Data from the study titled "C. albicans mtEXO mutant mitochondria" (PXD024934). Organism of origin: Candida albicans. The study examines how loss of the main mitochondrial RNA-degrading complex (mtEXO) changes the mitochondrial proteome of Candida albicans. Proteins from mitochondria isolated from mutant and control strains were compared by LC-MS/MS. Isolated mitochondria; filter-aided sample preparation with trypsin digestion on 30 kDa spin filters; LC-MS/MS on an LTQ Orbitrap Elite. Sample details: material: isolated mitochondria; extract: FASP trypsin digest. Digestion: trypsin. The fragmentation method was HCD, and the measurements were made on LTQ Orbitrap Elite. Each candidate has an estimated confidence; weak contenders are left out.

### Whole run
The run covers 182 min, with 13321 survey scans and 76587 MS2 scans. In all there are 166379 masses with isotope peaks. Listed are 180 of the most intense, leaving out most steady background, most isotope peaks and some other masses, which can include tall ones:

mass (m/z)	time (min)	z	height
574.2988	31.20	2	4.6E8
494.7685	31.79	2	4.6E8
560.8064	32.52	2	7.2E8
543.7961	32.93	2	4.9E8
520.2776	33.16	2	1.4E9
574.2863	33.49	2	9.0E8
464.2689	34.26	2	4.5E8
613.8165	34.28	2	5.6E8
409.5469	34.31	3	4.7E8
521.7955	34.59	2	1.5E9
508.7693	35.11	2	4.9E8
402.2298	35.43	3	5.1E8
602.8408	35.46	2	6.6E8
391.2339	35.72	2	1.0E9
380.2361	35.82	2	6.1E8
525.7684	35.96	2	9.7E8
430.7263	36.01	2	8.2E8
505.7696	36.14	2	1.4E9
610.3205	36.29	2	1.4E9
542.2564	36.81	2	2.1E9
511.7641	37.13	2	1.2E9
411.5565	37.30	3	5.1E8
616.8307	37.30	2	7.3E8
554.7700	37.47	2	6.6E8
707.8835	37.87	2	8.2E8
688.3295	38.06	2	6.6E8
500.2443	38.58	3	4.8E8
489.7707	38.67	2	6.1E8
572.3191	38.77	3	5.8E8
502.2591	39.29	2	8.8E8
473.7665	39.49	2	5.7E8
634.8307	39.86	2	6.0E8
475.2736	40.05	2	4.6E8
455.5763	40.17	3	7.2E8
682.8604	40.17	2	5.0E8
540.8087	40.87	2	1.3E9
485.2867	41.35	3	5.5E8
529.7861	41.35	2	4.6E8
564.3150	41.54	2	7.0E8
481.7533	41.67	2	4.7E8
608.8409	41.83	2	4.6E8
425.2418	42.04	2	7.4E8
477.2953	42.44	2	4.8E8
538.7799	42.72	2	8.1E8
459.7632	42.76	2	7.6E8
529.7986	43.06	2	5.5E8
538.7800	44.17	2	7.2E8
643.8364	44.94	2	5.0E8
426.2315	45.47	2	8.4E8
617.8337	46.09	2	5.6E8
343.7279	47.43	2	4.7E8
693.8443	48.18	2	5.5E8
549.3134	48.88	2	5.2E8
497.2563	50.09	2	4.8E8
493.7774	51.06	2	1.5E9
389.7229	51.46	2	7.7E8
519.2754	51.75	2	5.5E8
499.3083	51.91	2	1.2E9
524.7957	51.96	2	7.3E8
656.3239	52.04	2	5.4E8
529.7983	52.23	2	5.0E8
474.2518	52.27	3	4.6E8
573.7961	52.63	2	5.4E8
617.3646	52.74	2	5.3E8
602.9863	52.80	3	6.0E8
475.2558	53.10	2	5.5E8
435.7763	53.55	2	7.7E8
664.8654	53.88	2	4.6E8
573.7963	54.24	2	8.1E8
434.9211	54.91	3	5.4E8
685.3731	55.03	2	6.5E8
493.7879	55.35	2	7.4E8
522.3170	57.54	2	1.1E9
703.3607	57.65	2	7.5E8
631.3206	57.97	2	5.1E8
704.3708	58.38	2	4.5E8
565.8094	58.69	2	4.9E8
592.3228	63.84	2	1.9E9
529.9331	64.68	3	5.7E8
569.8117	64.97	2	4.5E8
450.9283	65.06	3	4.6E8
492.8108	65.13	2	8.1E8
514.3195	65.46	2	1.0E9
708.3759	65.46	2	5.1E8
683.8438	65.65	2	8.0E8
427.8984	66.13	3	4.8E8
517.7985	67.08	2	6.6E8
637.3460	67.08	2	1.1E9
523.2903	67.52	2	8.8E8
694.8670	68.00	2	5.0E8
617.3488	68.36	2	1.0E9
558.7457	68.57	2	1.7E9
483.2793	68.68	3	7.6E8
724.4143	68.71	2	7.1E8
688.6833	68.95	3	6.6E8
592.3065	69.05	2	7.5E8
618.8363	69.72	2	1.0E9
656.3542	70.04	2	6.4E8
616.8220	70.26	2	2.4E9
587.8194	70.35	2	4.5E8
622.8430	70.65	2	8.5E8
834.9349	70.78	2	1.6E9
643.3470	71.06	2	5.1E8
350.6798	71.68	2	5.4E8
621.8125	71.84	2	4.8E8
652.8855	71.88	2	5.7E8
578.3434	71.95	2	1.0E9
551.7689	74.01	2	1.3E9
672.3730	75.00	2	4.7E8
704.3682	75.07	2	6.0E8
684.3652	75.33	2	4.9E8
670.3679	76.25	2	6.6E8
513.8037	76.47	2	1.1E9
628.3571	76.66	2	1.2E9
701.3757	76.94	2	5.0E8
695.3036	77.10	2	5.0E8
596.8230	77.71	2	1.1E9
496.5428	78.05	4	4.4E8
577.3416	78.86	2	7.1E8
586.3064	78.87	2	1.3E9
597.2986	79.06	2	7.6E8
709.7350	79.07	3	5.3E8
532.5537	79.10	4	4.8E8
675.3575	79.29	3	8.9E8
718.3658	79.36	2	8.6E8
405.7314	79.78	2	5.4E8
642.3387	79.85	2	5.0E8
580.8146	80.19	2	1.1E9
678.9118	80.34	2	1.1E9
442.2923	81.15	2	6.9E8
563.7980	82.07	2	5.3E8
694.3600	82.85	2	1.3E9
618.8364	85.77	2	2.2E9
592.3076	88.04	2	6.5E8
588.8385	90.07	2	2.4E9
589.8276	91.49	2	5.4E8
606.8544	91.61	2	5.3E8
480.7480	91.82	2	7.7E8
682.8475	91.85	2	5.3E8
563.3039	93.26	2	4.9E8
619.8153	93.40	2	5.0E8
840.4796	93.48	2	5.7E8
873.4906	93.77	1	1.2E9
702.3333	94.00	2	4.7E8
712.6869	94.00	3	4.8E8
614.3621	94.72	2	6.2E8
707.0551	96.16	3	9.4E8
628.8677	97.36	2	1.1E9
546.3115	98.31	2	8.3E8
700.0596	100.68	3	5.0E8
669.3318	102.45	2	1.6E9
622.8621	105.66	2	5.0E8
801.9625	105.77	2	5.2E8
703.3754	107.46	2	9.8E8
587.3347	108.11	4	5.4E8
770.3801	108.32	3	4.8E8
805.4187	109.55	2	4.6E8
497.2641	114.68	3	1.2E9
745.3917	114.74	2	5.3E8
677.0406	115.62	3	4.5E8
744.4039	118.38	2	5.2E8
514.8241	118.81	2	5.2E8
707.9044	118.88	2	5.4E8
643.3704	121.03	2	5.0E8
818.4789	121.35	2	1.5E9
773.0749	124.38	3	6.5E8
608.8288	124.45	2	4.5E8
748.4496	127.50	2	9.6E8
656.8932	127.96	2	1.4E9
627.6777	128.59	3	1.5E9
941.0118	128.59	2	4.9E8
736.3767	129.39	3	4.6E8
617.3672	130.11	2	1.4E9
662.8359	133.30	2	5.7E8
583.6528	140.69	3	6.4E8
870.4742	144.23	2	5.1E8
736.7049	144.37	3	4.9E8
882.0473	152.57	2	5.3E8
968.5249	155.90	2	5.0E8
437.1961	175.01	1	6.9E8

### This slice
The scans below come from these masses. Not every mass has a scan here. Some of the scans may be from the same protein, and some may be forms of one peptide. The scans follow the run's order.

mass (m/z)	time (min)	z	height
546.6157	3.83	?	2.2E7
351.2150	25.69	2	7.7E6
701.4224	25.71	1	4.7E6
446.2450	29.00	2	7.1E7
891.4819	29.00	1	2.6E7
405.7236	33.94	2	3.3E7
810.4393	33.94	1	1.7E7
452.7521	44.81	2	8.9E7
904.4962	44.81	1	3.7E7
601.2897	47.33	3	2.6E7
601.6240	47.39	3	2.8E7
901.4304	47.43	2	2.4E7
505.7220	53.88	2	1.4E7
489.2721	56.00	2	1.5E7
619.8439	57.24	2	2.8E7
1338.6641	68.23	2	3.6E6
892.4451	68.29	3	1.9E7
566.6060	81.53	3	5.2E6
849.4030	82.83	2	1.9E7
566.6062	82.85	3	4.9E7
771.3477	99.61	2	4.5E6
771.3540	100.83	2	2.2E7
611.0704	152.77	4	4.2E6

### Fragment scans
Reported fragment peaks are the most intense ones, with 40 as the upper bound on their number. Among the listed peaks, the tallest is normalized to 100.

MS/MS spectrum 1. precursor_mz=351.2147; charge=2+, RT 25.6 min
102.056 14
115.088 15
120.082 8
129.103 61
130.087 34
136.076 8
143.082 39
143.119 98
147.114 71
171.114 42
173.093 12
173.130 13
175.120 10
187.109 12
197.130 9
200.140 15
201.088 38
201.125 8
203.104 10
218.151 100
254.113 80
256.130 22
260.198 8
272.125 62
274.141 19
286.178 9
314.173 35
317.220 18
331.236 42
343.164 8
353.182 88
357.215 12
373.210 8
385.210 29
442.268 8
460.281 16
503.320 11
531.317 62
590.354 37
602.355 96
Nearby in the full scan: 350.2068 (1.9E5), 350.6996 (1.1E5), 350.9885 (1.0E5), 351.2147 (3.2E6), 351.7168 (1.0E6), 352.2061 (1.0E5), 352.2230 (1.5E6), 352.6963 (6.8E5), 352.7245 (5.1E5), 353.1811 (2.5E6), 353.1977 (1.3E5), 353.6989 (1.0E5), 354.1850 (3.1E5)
Interpreted peaks: y1 +K (147.114), y2 +A (218.151), y3 +L (331.236), y4 +E (460.281), y5 +A (531.317), y6 +A (602.355), b2 +VA (171.114), y1-H2O (129.103), y1-NH3 (130.087), y2-H2O (200.140), y2-NH3 (201.125), y4-H2O (442.268), b4-H2O (353.182), a2 (143.119), int. AA-CO (115.088), int. AA (143.082), int. AE-CO (173.093), int. AE (201.088), int. AAE (272.125), int. AEL (314.173), int. AAEL (385.210), immonium E (102.056)
Candidates, best first:
1) VAAELAK	0.99
Source protein: MICOS complex subunit MIC19 (CAALFM_C100450CA, A0A1D8PC73)

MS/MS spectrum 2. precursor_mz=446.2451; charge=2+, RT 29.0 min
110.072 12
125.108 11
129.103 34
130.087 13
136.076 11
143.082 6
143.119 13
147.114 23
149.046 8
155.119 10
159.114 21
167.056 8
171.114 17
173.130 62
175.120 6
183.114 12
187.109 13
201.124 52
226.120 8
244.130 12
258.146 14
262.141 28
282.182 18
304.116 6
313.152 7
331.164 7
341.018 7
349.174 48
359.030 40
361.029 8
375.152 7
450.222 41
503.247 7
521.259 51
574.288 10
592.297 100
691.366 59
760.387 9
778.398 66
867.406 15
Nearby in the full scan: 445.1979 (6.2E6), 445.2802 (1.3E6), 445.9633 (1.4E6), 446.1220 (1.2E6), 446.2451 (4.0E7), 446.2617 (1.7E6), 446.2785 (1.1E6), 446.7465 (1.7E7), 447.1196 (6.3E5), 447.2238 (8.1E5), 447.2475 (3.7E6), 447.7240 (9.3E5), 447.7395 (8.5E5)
Interpreted peaks: y1 +K (147.114), y2 +D (262.141), y3 +S (349.174), y4 +T (450.222), y5 +A (521.259), y6 +A (592.297), y7 +V (691.366), y8 +S (778.398), b2 +LS (201.124), y1-H2O (129.103), y1-NH3 (130.087), y2-H2O (244.130), y3-H2O (331.164), y5-H2O (503.247), y6-H2O (574.288), y8-H2O (760.387), b2-H2O (183.114), b3-H2O (282.182), a2 (173.130), int. AA (143.082), int. VA-CO (143.119), int. SV-CO (159.114), int. VA (171.114), int. SV (187.109), int. SVA (258.146), int. TSD (304.116), int. ATSD (375.152)
Candidates, best first:
1) LSVAATSDK	0.99
Source protein: MICOS complex subunit MIC19 (CAALFM_C100450CA, A0A1D8PC73)

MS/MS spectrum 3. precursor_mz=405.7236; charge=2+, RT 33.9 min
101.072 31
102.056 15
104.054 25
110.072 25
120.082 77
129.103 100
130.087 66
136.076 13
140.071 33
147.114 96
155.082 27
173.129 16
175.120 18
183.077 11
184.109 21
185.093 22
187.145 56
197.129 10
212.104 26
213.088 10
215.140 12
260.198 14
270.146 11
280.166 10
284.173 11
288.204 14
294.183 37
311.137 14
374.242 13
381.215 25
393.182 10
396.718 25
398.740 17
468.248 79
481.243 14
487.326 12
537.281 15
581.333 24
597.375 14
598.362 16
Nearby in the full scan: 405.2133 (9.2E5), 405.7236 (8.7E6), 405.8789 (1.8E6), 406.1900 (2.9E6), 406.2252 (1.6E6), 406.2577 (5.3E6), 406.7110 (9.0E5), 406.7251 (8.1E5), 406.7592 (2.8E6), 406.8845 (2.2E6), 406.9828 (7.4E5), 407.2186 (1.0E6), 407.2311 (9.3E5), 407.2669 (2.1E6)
Interpreted peaks: y1 +K (147.114), y2 +F (294.183), y3 +S (381.215), y4 +S (468.248), y5 +I (581.333), y1-H2O (129.103), y1-NH3 (130.087), b2-H2O (212.104), b2-NH3 (213.088), a1 (101.072), precursor-H2O²⁺ (396.718), int. TI-CO (187.145), int. TI-H2O (197.129), int. TI (215.140), immonium F (120.082)
Candidates, best first:
1) QTISSFK	0.99
Source protein: MICOS complex subunit MIC19 (CAALFM_C100450CA, A0A1D8PC73)

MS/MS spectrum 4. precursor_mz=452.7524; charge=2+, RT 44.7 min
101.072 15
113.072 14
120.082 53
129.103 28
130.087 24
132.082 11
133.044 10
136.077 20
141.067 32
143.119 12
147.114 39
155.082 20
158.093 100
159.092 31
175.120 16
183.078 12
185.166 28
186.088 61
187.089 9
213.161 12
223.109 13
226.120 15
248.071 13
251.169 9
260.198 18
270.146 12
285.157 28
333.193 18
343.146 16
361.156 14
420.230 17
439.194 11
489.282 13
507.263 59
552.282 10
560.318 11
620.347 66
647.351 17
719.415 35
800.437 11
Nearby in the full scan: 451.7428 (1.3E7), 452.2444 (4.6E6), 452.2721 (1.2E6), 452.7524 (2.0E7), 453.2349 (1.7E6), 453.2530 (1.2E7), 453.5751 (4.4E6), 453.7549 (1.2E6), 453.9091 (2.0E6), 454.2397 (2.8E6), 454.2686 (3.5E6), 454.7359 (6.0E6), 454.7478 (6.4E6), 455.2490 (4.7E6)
Interpreted peaks: y1 +K (147.114), y2 +L (260.198), y3 +C(+57.02) (420.230), y4 +S (507.263), y5 +I (620.347), y6 +V (719.415), b2 +NA (186.088), b3 +V (285.157), y1-H2O (129.103), y1-NH3 (130.087), a2 (158.093), int. VI-CO (185.166), int. VI (213.161), int. SC(+57.02) (248.071), int. ISC(+57.02)-H2O (343.146), int. ISC(+57.02) (361.156), immonium C(cam) (133.044)
Candidates, best first:
1) NAVISC(+57.02)LK	0.99
Source protein: MICOS complex subunit MIC19 (CAALFM_C100450CA, A0A1D8PC73)

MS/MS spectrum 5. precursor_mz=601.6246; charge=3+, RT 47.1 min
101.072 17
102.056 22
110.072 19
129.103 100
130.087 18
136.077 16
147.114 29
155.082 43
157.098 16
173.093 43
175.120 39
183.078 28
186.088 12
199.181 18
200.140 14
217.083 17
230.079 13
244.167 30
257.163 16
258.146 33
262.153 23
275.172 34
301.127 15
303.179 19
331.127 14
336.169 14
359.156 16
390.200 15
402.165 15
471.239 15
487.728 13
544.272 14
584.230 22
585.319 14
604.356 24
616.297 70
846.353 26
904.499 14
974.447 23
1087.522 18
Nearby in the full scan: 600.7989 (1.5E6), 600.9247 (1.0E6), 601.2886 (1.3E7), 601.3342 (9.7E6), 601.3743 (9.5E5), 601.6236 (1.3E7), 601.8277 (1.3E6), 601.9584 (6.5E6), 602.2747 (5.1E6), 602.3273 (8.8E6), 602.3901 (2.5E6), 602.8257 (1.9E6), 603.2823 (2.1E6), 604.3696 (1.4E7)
Interpreted peaks: y1 +K (147.114), y2 +Q (275.172), y3 +D (390.200), y5 +PE (616.297), y7 +DD (846.353), y8 +K (974.447), y8²⁺ (487.728), y9²⁺ +L (544.272), y1-H2O (129.103), y1-NH3 (130.087), y2-H2O (257.163), y2-NH3 (258.146), b2-H2O (183.078), b6-H2O (584.230), a1 (102.056), a2 (173.093), int. NA (186.088), int. TD (217.083), int. DN (230.079), int. TDN (331.127), int. KDD (359.156), int. ATDN (402.165), immonium Q (101.072)
Candidates, best first:
1) EATDNAILKDDPEDQK at M+1	0.90
Source protein: MICOS complex subunit MIC19 (CAALFM_C100450CA, A0A1D8PC73)

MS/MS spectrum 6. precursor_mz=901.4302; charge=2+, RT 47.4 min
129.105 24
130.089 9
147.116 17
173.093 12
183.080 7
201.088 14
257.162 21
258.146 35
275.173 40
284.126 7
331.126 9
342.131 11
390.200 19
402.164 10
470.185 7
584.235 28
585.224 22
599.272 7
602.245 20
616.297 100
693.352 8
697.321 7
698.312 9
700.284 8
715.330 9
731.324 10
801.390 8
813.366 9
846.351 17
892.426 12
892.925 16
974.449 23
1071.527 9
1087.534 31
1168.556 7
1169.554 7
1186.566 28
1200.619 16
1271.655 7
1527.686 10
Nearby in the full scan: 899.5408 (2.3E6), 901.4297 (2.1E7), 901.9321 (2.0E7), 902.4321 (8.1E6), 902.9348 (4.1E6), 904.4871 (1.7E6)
Interpreted peaks: y1 +K (147.116), y2 +Q (275.173), y3 +D (390.200), y5 +PE (616.297), y6 +D (731.324), y7 +D (846.351), y8 +K (974.449), y9 +L (1087.534), y10 +I (1200.619), y11 +A (1271.655), y12²⁺ +N (693.352), y14²⁺ +TD (801.390), b2 +EA (201.088), b6 (602.245), b7 +I (715.330), b11 (1186.566), b14 +PED (1527.686), y1-NH3 (130.089), y2-H2O (257.162), y2-NH3 (258.146), y5-NH3 (599.272), b2-H2O (183.080), b3-H2O (284.126), b6-H2O (584.235), b6-NH3 (585.224), b7-H2O (697.321), b11-H2O (1168.556), a2 (173.093), precursor-H2O²⁺ (892.426), precursor-NH3²⁺ (892.925), int. TDN (331.126), int. DPE (342.131), int. ATDN (402.164), b11-H2O M+1 (1169.554)
Candidates, best first:
1) EATDNAILKDDPEDQK	0.99
Source protein: MICOS complex subunit MIC19 (CAALFM_C100450CA, A0A1D8PC73)

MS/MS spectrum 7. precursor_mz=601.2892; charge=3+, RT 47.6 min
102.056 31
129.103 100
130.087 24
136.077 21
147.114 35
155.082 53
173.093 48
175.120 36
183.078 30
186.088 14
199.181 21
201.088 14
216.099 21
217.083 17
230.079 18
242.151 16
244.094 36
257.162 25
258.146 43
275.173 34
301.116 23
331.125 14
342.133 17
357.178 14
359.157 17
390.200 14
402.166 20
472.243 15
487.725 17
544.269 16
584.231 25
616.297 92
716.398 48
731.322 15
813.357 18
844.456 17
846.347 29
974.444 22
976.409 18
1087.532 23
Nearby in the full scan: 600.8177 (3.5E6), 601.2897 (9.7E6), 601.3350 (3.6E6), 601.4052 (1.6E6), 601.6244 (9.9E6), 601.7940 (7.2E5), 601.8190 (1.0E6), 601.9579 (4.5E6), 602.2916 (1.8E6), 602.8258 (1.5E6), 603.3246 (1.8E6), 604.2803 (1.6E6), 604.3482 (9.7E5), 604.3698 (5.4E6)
The same neutral mass as scan 6, at another charge and at about the same time. Shared peaks include scan 6's y1, y2, y3, y5, y6, y7, y8 and y9.
Interpreted peaks: y1 +K (147.114), y2 +Q (275.173), y3 +D (390.200), y5 +PE (616.297), y6 +D (731.322), y7 +D (846.347), y8 +K (974.444), y8²⁺ (487.725), y9 +L (1087.532), y9²⁺ (544.269), b2 +EA (201.088), y1-H2O (129.103), y1-NH3 (130.087), y2-H2O (257.162), y2-NH3 (258.146), b2-H2O (183.078), b6-H2O (584.231), a1 (102.056), a2 (173.093), int. NA (186.088), int. DQ-CO (216.099), int. TD (217.083), int. DN (230.079), int. DQ (244.094), int. DNA (301.116), int. TDN (331.125), int. DPE (342.133), int. KDD (359.157), int. ATDN (402.166), int. LKDD (472.243)
Candidates, best first:
1) EATDNAILKDDPEDQK	0.99
Source protein: MICOS complex subunit MIC19 (CAALFM_C100450CA, A0A1D8PC73)

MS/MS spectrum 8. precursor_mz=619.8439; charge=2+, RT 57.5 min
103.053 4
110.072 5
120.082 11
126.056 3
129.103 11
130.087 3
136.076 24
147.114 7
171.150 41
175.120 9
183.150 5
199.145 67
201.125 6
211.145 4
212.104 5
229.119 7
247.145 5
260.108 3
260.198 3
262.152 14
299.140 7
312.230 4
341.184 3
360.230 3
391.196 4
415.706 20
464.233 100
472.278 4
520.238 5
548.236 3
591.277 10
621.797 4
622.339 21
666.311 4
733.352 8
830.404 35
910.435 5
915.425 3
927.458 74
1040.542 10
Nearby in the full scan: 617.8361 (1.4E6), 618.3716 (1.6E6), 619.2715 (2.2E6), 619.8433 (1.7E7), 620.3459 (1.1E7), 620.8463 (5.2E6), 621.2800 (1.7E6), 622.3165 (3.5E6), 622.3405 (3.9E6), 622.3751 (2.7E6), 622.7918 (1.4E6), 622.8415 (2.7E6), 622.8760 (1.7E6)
Interpreted peaks: y1 +R (175.120), y2 +S (262.152), y3 +E (391.196), y4 +E (520.238), y6 +NV (733.352), y7 +P (830.404), y7²⁺ (415.706), y8 +P (927.458), y8²⁺ (464.233), y9 +I (1040.542), b2 +VV (199.145), b3 +I (312.230), y8-NH3 (910.435), a2 (171.150), int. IP-CO (183.150), int. VE-CO (201.125), int. IP (211.145), int. PN (212.104), int. VE (229.119), int. PPNVEE (666.311)
Candidates, best first:
1) VVIPPNVEESR	0.99
Source protein: MICOS complex subunit MIC19 (CAALFM_C100450CA, A0A1D8PC73)

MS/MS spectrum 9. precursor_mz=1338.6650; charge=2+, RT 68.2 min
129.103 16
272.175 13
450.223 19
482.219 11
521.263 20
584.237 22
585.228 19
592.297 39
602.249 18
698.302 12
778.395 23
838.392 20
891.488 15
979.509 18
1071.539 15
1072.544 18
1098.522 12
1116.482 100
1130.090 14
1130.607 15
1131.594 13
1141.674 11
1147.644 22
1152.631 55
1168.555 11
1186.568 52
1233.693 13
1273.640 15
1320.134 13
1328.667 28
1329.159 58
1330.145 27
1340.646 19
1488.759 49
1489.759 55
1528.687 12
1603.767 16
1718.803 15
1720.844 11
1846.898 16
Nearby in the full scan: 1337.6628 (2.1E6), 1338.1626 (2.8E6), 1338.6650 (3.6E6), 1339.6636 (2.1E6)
Interpreted peaks: y4 (450.223), y5 +A (521.263), y6 +A (592.297), y8 +SV (778.395), y9 +L (891.488), y11 +QK (1147.644), y14 +PED (1488.759), y15 +D (1603.767), y16 +D (1718.803), y17 +K (1846.898), y20²⁺ +AIL (1072.544), b6 (602.249), b10 (1071.539), b11 +D (1186.568), y1-H2O (129.103), y11-NH3 (1130.607), b6-H2O (584.237), b6-NH3 (585.228), b7-NH3 (698.302), b11-H2O (1168.555), precursor-H2O²⁺ (1328.667), precursor-NH3²⁺ (1329.159), y14 M+1 (1489.759)
Candidates, best first:
1) EATDNAILKDDPEDQKLSVAATSDK at M+2	0.99
Source protein: MICOS complex subunit MIC19 (CAALFM_C100450CA, A0A1D8PC73)

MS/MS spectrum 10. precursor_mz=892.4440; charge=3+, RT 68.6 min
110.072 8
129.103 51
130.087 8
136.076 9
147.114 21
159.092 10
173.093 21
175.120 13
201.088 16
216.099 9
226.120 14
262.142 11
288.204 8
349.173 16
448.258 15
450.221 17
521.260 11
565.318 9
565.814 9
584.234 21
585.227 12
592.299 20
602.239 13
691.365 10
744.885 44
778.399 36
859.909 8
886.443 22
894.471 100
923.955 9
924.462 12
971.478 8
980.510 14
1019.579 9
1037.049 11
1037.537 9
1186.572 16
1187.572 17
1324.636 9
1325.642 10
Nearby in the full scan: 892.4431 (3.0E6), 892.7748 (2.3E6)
Interpreted peaks: y1 +K (147.114), y2 +D (262.142), y3 +S (349.173), y4 +T (450.221), y5 +A (521.260), y6 +A (592.299), y7 +V (691.365), y8 +S (778.399), y10 +KL (1019.579), y14²⁺ (744.885), y16²⁺ +DD (859.909), y17²⁺ +K (923.955), y18²⁺ +L (980.510), y19²⁺ +I (1037.049), b2 +EA (201.088), b6 (602.239), b11 (1186.572), y1-H2O (129.103), y1-NH3 (130.087), y11-H2O²⁺ (565.318), y11-NH3²⁺ (565.814), b6-H2O (584.234), b6-NH3 (585.227), a2 (173.093), precursor-NH3³⁺ (886.443), y17²⁺ M+1 (924.462), b11 M+1 (1187.572)
Candidates, best first:
1) EATDNAILKDDPEDQKLSVAATSDK at M+1	0.99
Source protein: MICOS complex subunit MIC19 (CAALFM_C100450CA, A0A1D8PC73)

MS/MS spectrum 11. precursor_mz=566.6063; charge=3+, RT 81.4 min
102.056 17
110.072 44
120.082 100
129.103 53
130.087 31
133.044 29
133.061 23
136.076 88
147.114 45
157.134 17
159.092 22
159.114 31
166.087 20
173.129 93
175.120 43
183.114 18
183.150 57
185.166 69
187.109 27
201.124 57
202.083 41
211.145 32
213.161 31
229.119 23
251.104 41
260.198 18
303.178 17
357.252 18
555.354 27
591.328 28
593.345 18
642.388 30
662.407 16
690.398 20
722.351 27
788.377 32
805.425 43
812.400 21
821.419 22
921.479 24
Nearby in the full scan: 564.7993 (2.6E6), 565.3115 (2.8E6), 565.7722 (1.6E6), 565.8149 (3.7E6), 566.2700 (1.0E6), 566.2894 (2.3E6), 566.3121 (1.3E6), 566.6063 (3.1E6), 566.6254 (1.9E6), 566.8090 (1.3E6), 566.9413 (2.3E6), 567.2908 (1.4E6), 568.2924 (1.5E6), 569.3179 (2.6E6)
Interpreted peaks: y1 +R (175.120), b2 +SL (201.124), b2-H2O (183.114), a2 (173.129), immonium E (102.056), immonium F (120.082), immonium C(cam) (133.044), immonium W (159.092)
Candidates, best first:
1) SLNC(+57.02)WEEVETFKR	0.60
Source protein: MICOS complex subunit MIC19 (CAALFM_C100450CA, A0A1D8PC73), if the peptide is right

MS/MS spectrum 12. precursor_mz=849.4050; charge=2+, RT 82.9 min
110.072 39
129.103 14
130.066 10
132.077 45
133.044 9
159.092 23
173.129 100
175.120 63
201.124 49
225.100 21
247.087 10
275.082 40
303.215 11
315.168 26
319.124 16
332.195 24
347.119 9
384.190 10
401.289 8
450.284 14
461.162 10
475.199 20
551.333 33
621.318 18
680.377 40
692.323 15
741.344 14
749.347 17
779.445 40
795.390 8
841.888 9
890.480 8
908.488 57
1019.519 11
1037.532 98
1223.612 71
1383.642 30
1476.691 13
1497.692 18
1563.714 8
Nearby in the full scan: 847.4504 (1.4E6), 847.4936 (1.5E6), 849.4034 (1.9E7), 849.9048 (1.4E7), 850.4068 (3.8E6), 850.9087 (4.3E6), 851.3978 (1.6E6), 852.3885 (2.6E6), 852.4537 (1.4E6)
Interpreted peaks: y1 +R (175.120), y2 +K (303.215), y3 +F (450.284), y4 +T (551.333), y5 +E (680.377), y6 +V (779.445), y7 +E (908.488), y8 +E (1037.532), y9 +W (1223.612), y10 +C(+57.02) (1383.642), y10²⁺ (692.323), y11 +N (1497.692), y11²⁺ (749.347), b2 +SL (201.124), b3 +N (315.168), b4 +C(+57.02) (475.199), y7-H2O (890.480), y8-H2O (1019.519), a2 (173.129), int. NC(+57.02)-CO (247.087), int. NC(+57.02) (275.082), int. C(+57.02)W-CO (319.124), int. C(+57.02)W (347.119), int. NC(+57.02)W (461.162), immonium C(cam) (133.044), immonium W (159.092)
Candidates, best first:
1) SLNC(+57.02)WEEVETFKR	0.99
Source protein: MICOS complex subunit MIC19 (CAALFM_C100450CA, A0A1D8PC73)

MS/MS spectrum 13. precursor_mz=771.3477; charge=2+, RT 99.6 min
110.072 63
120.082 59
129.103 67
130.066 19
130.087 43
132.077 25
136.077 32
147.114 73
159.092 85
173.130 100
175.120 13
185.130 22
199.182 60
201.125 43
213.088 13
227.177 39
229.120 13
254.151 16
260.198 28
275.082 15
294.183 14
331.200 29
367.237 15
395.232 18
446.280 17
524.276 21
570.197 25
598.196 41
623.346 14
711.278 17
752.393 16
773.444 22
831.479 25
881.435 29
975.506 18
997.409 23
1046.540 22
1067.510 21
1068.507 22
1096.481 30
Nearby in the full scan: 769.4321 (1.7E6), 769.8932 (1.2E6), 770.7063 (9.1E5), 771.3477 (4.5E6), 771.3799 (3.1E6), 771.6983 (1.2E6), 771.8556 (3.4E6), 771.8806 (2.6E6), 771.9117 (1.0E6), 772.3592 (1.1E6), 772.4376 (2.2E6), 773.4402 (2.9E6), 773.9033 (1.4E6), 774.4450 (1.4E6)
Compared with scan 12, this peptide measures about 156.11 Da lighter. Recurring here: that scan's b2. Shifted by that mass: that scan's y8 to 881.435 (y7 here), y9 to 1067.510 (y8 here).
Interpreted peaks: y1 +K (147.114), y2 +F (294.183), y3 +T (395.232), y4 +E (524.276), y5 +V (623.346), y6 +E (752.393), y7 +E (881.435), y8 +W (1067.510), b2 +SL (201.125), y1-H2O (129.103), y1-NH3 (130.087), a2 (173.130), int. EV (229.120), int. NC(+57.02) (275.082), immonium F (120.082), immonium W (159.092), y8 M+1 (1068.507)
Candidates, best first:
1) SLNC(+57.02)WEEVETFK	0.90
Source protein: MICOS complex subunit MIC19 (CAALFM_C100450CA, A0A1D8PC73)

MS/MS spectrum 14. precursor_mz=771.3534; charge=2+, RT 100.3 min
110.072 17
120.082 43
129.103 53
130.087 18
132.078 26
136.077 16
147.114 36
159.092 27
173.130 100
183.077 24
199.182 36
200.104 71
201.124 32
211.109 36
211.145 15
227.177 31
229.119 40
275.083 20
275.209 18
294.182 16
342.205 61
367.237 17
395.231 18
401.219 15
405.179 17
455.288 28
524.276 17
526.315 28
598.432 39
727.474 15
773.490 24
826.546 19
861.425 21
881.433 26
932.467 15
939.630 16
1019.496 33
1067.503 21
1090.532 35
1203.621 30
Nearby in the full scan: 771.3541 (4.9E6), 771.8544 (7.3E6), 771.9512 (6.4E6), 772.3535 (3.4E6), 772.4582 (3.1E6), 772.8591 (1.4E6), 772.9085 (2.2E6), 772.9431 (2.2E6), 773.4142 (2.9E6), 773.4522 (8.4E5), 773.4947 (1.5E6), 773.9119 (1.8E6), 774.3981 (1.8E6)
The same precursor as scan 13. The peaks in common include that scan's b2, y1, y2, y3, y4, y7 and y8.
Interpreted peaks: y1 +K (147.114), y2 +F (294.182), y3 +T (395.231), y4 +E (524.276), y7 +EEV (881.433), y8 +W (1067.503), b2 +SL (201.124), y1-H2O (129.103), y1-NH3 (130.087), a2 (173.130), immonium F (120.082), immonium W (159.092)
Candidates, best first:
1) SLNC(+57.02)WEEVETFK	0.99
Source protein: MICOS complex subunit MIC19 (CAALFM_C100450CA, A0A1D8PC73)
Probably mixed in: AQFEQLVEPLIKK, charge 2, m/z 771.95; its peaks: b2 (200.104), y2 (275.209), y5 (598.432), y6 (727.474), y7 (826.546), y8 (939.630)

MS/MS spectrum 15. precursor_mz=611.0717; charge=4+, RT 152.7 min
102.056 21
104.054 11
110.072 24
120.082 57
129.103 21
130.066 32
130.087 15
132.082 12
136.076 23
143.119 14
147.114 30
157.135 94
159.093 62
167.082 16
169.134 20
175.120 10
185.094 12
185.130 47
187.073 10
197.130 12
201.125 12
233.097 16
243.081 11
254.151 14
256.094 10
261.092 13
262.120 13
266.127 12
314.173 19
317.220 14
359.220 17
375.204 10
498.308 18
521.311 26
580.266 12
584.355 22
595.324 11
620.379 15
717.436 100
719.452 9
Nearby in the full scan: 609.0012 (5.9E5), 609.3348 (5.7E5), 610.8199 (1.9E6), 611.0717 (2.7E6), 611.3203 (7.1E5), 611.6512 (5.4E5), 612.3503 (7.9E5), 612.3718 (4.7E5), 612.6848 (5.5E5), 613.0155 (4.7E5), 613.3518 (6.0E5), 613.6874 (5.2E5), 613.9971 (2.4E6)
Interpreted peaks: no assignments
Candidates, best first: unknown

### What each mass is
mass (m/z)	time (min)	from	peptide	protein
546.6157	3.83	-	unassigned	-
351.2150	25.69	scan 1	VAAELAK	MICOS complex subunit MIC19 (A0A1D8PC73)
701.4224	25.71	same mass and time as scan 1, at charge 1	VAAELAK	MICOS complex subunit MIC19 (A0A1D8PC73)
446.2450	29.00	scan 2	LSVAATSDK	MICOS complex subunit MIC19 (A0A1D8PC73)
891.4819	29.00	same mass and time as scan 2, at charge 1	LSVAATSDK	MICOS complex subunit MIC19 (A0A1D8PC73)
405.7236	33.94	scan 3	QTISSFK	MICOS complex subunit MIC19 (A0A1D8PC73)
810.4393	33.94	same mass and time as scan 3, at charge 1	QTISSFK	MICOS complex subunit MIC19 (A0A1D8PC73)
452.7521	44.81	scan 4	NAVISC(+57.02)LK	MICOS complex subunit MIC19 (A0A1D8PC73)
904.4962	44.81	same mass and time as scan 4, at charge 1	NAVISC(+57.02)LK	MICOS complex subunit MIC19 (A0A1D8PC73)
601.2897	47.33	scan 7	EATDNAILKDDPEDQK	MICOS complex subunit MIC19 (A0A1D8PC73)
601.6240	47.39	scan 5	EATDNAILKDDPEDQK at M+1	MICOS complex subunit MIC19 (A0A1D8PC73)
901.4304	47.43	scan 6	EATDNAILKDDPEDQK	MICOS complex subunit MIC19 (A0A1D8PC73)
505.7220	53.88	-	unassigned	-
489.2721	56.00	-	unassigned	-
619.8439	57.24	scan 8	VVIPPNVEESR	MICOS complex subunit MIC19 (A0A1D8PC73)
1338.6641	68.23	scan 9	EATDNAILKDDPEDQKLSVAATSDK at M+2	MICOS complex subunit MIC19 (A0A1D8PC73)
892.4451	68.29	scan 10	EATDNAILKDDPEDQKLSVAATSDK at M+1	MICOS complex subunit MIC19 (A0A1D8PC73)
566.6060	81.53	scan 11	SLNC(+57.02)WEEVETFKR (uncertain)	MICOS complex subunit MIC19 (A0A1D8PC73), if the peptide is right
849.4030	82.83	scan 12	SLNC(+57.02)WEEVETFKR	MICOS complex subunit MIC19 (A0A1D8PC73)
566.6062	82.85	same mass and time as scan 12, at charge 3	SLNC(+57.02)WEEVETFKR	MICOS complex subunit MIC19 (A0A1D8PC73)
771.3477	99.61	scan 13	SLNC(+57.02)WEEVETFK	MICOS complex subunit MIC19 (A0A1D8PC73)
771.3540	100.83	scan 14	SLNC(+57.02)WEEVETFK	MICOS complex subunit MIC19 (A0A1D8PC73)
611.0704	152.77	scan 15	unassigned	-

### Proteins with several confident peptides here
- Scans 1, 2, 3, 4, 5, 6, 7, 8, 9, 10, 12, 13 and 14: 9 peptides of MICOS complex subunit MIC19 (CAALFM_C100450CA, A0A1D8PC73). These scans cover residues 51-57, 61-92, 109-127 and 133-145 of its 150 residues. Scan 11 may belong here too.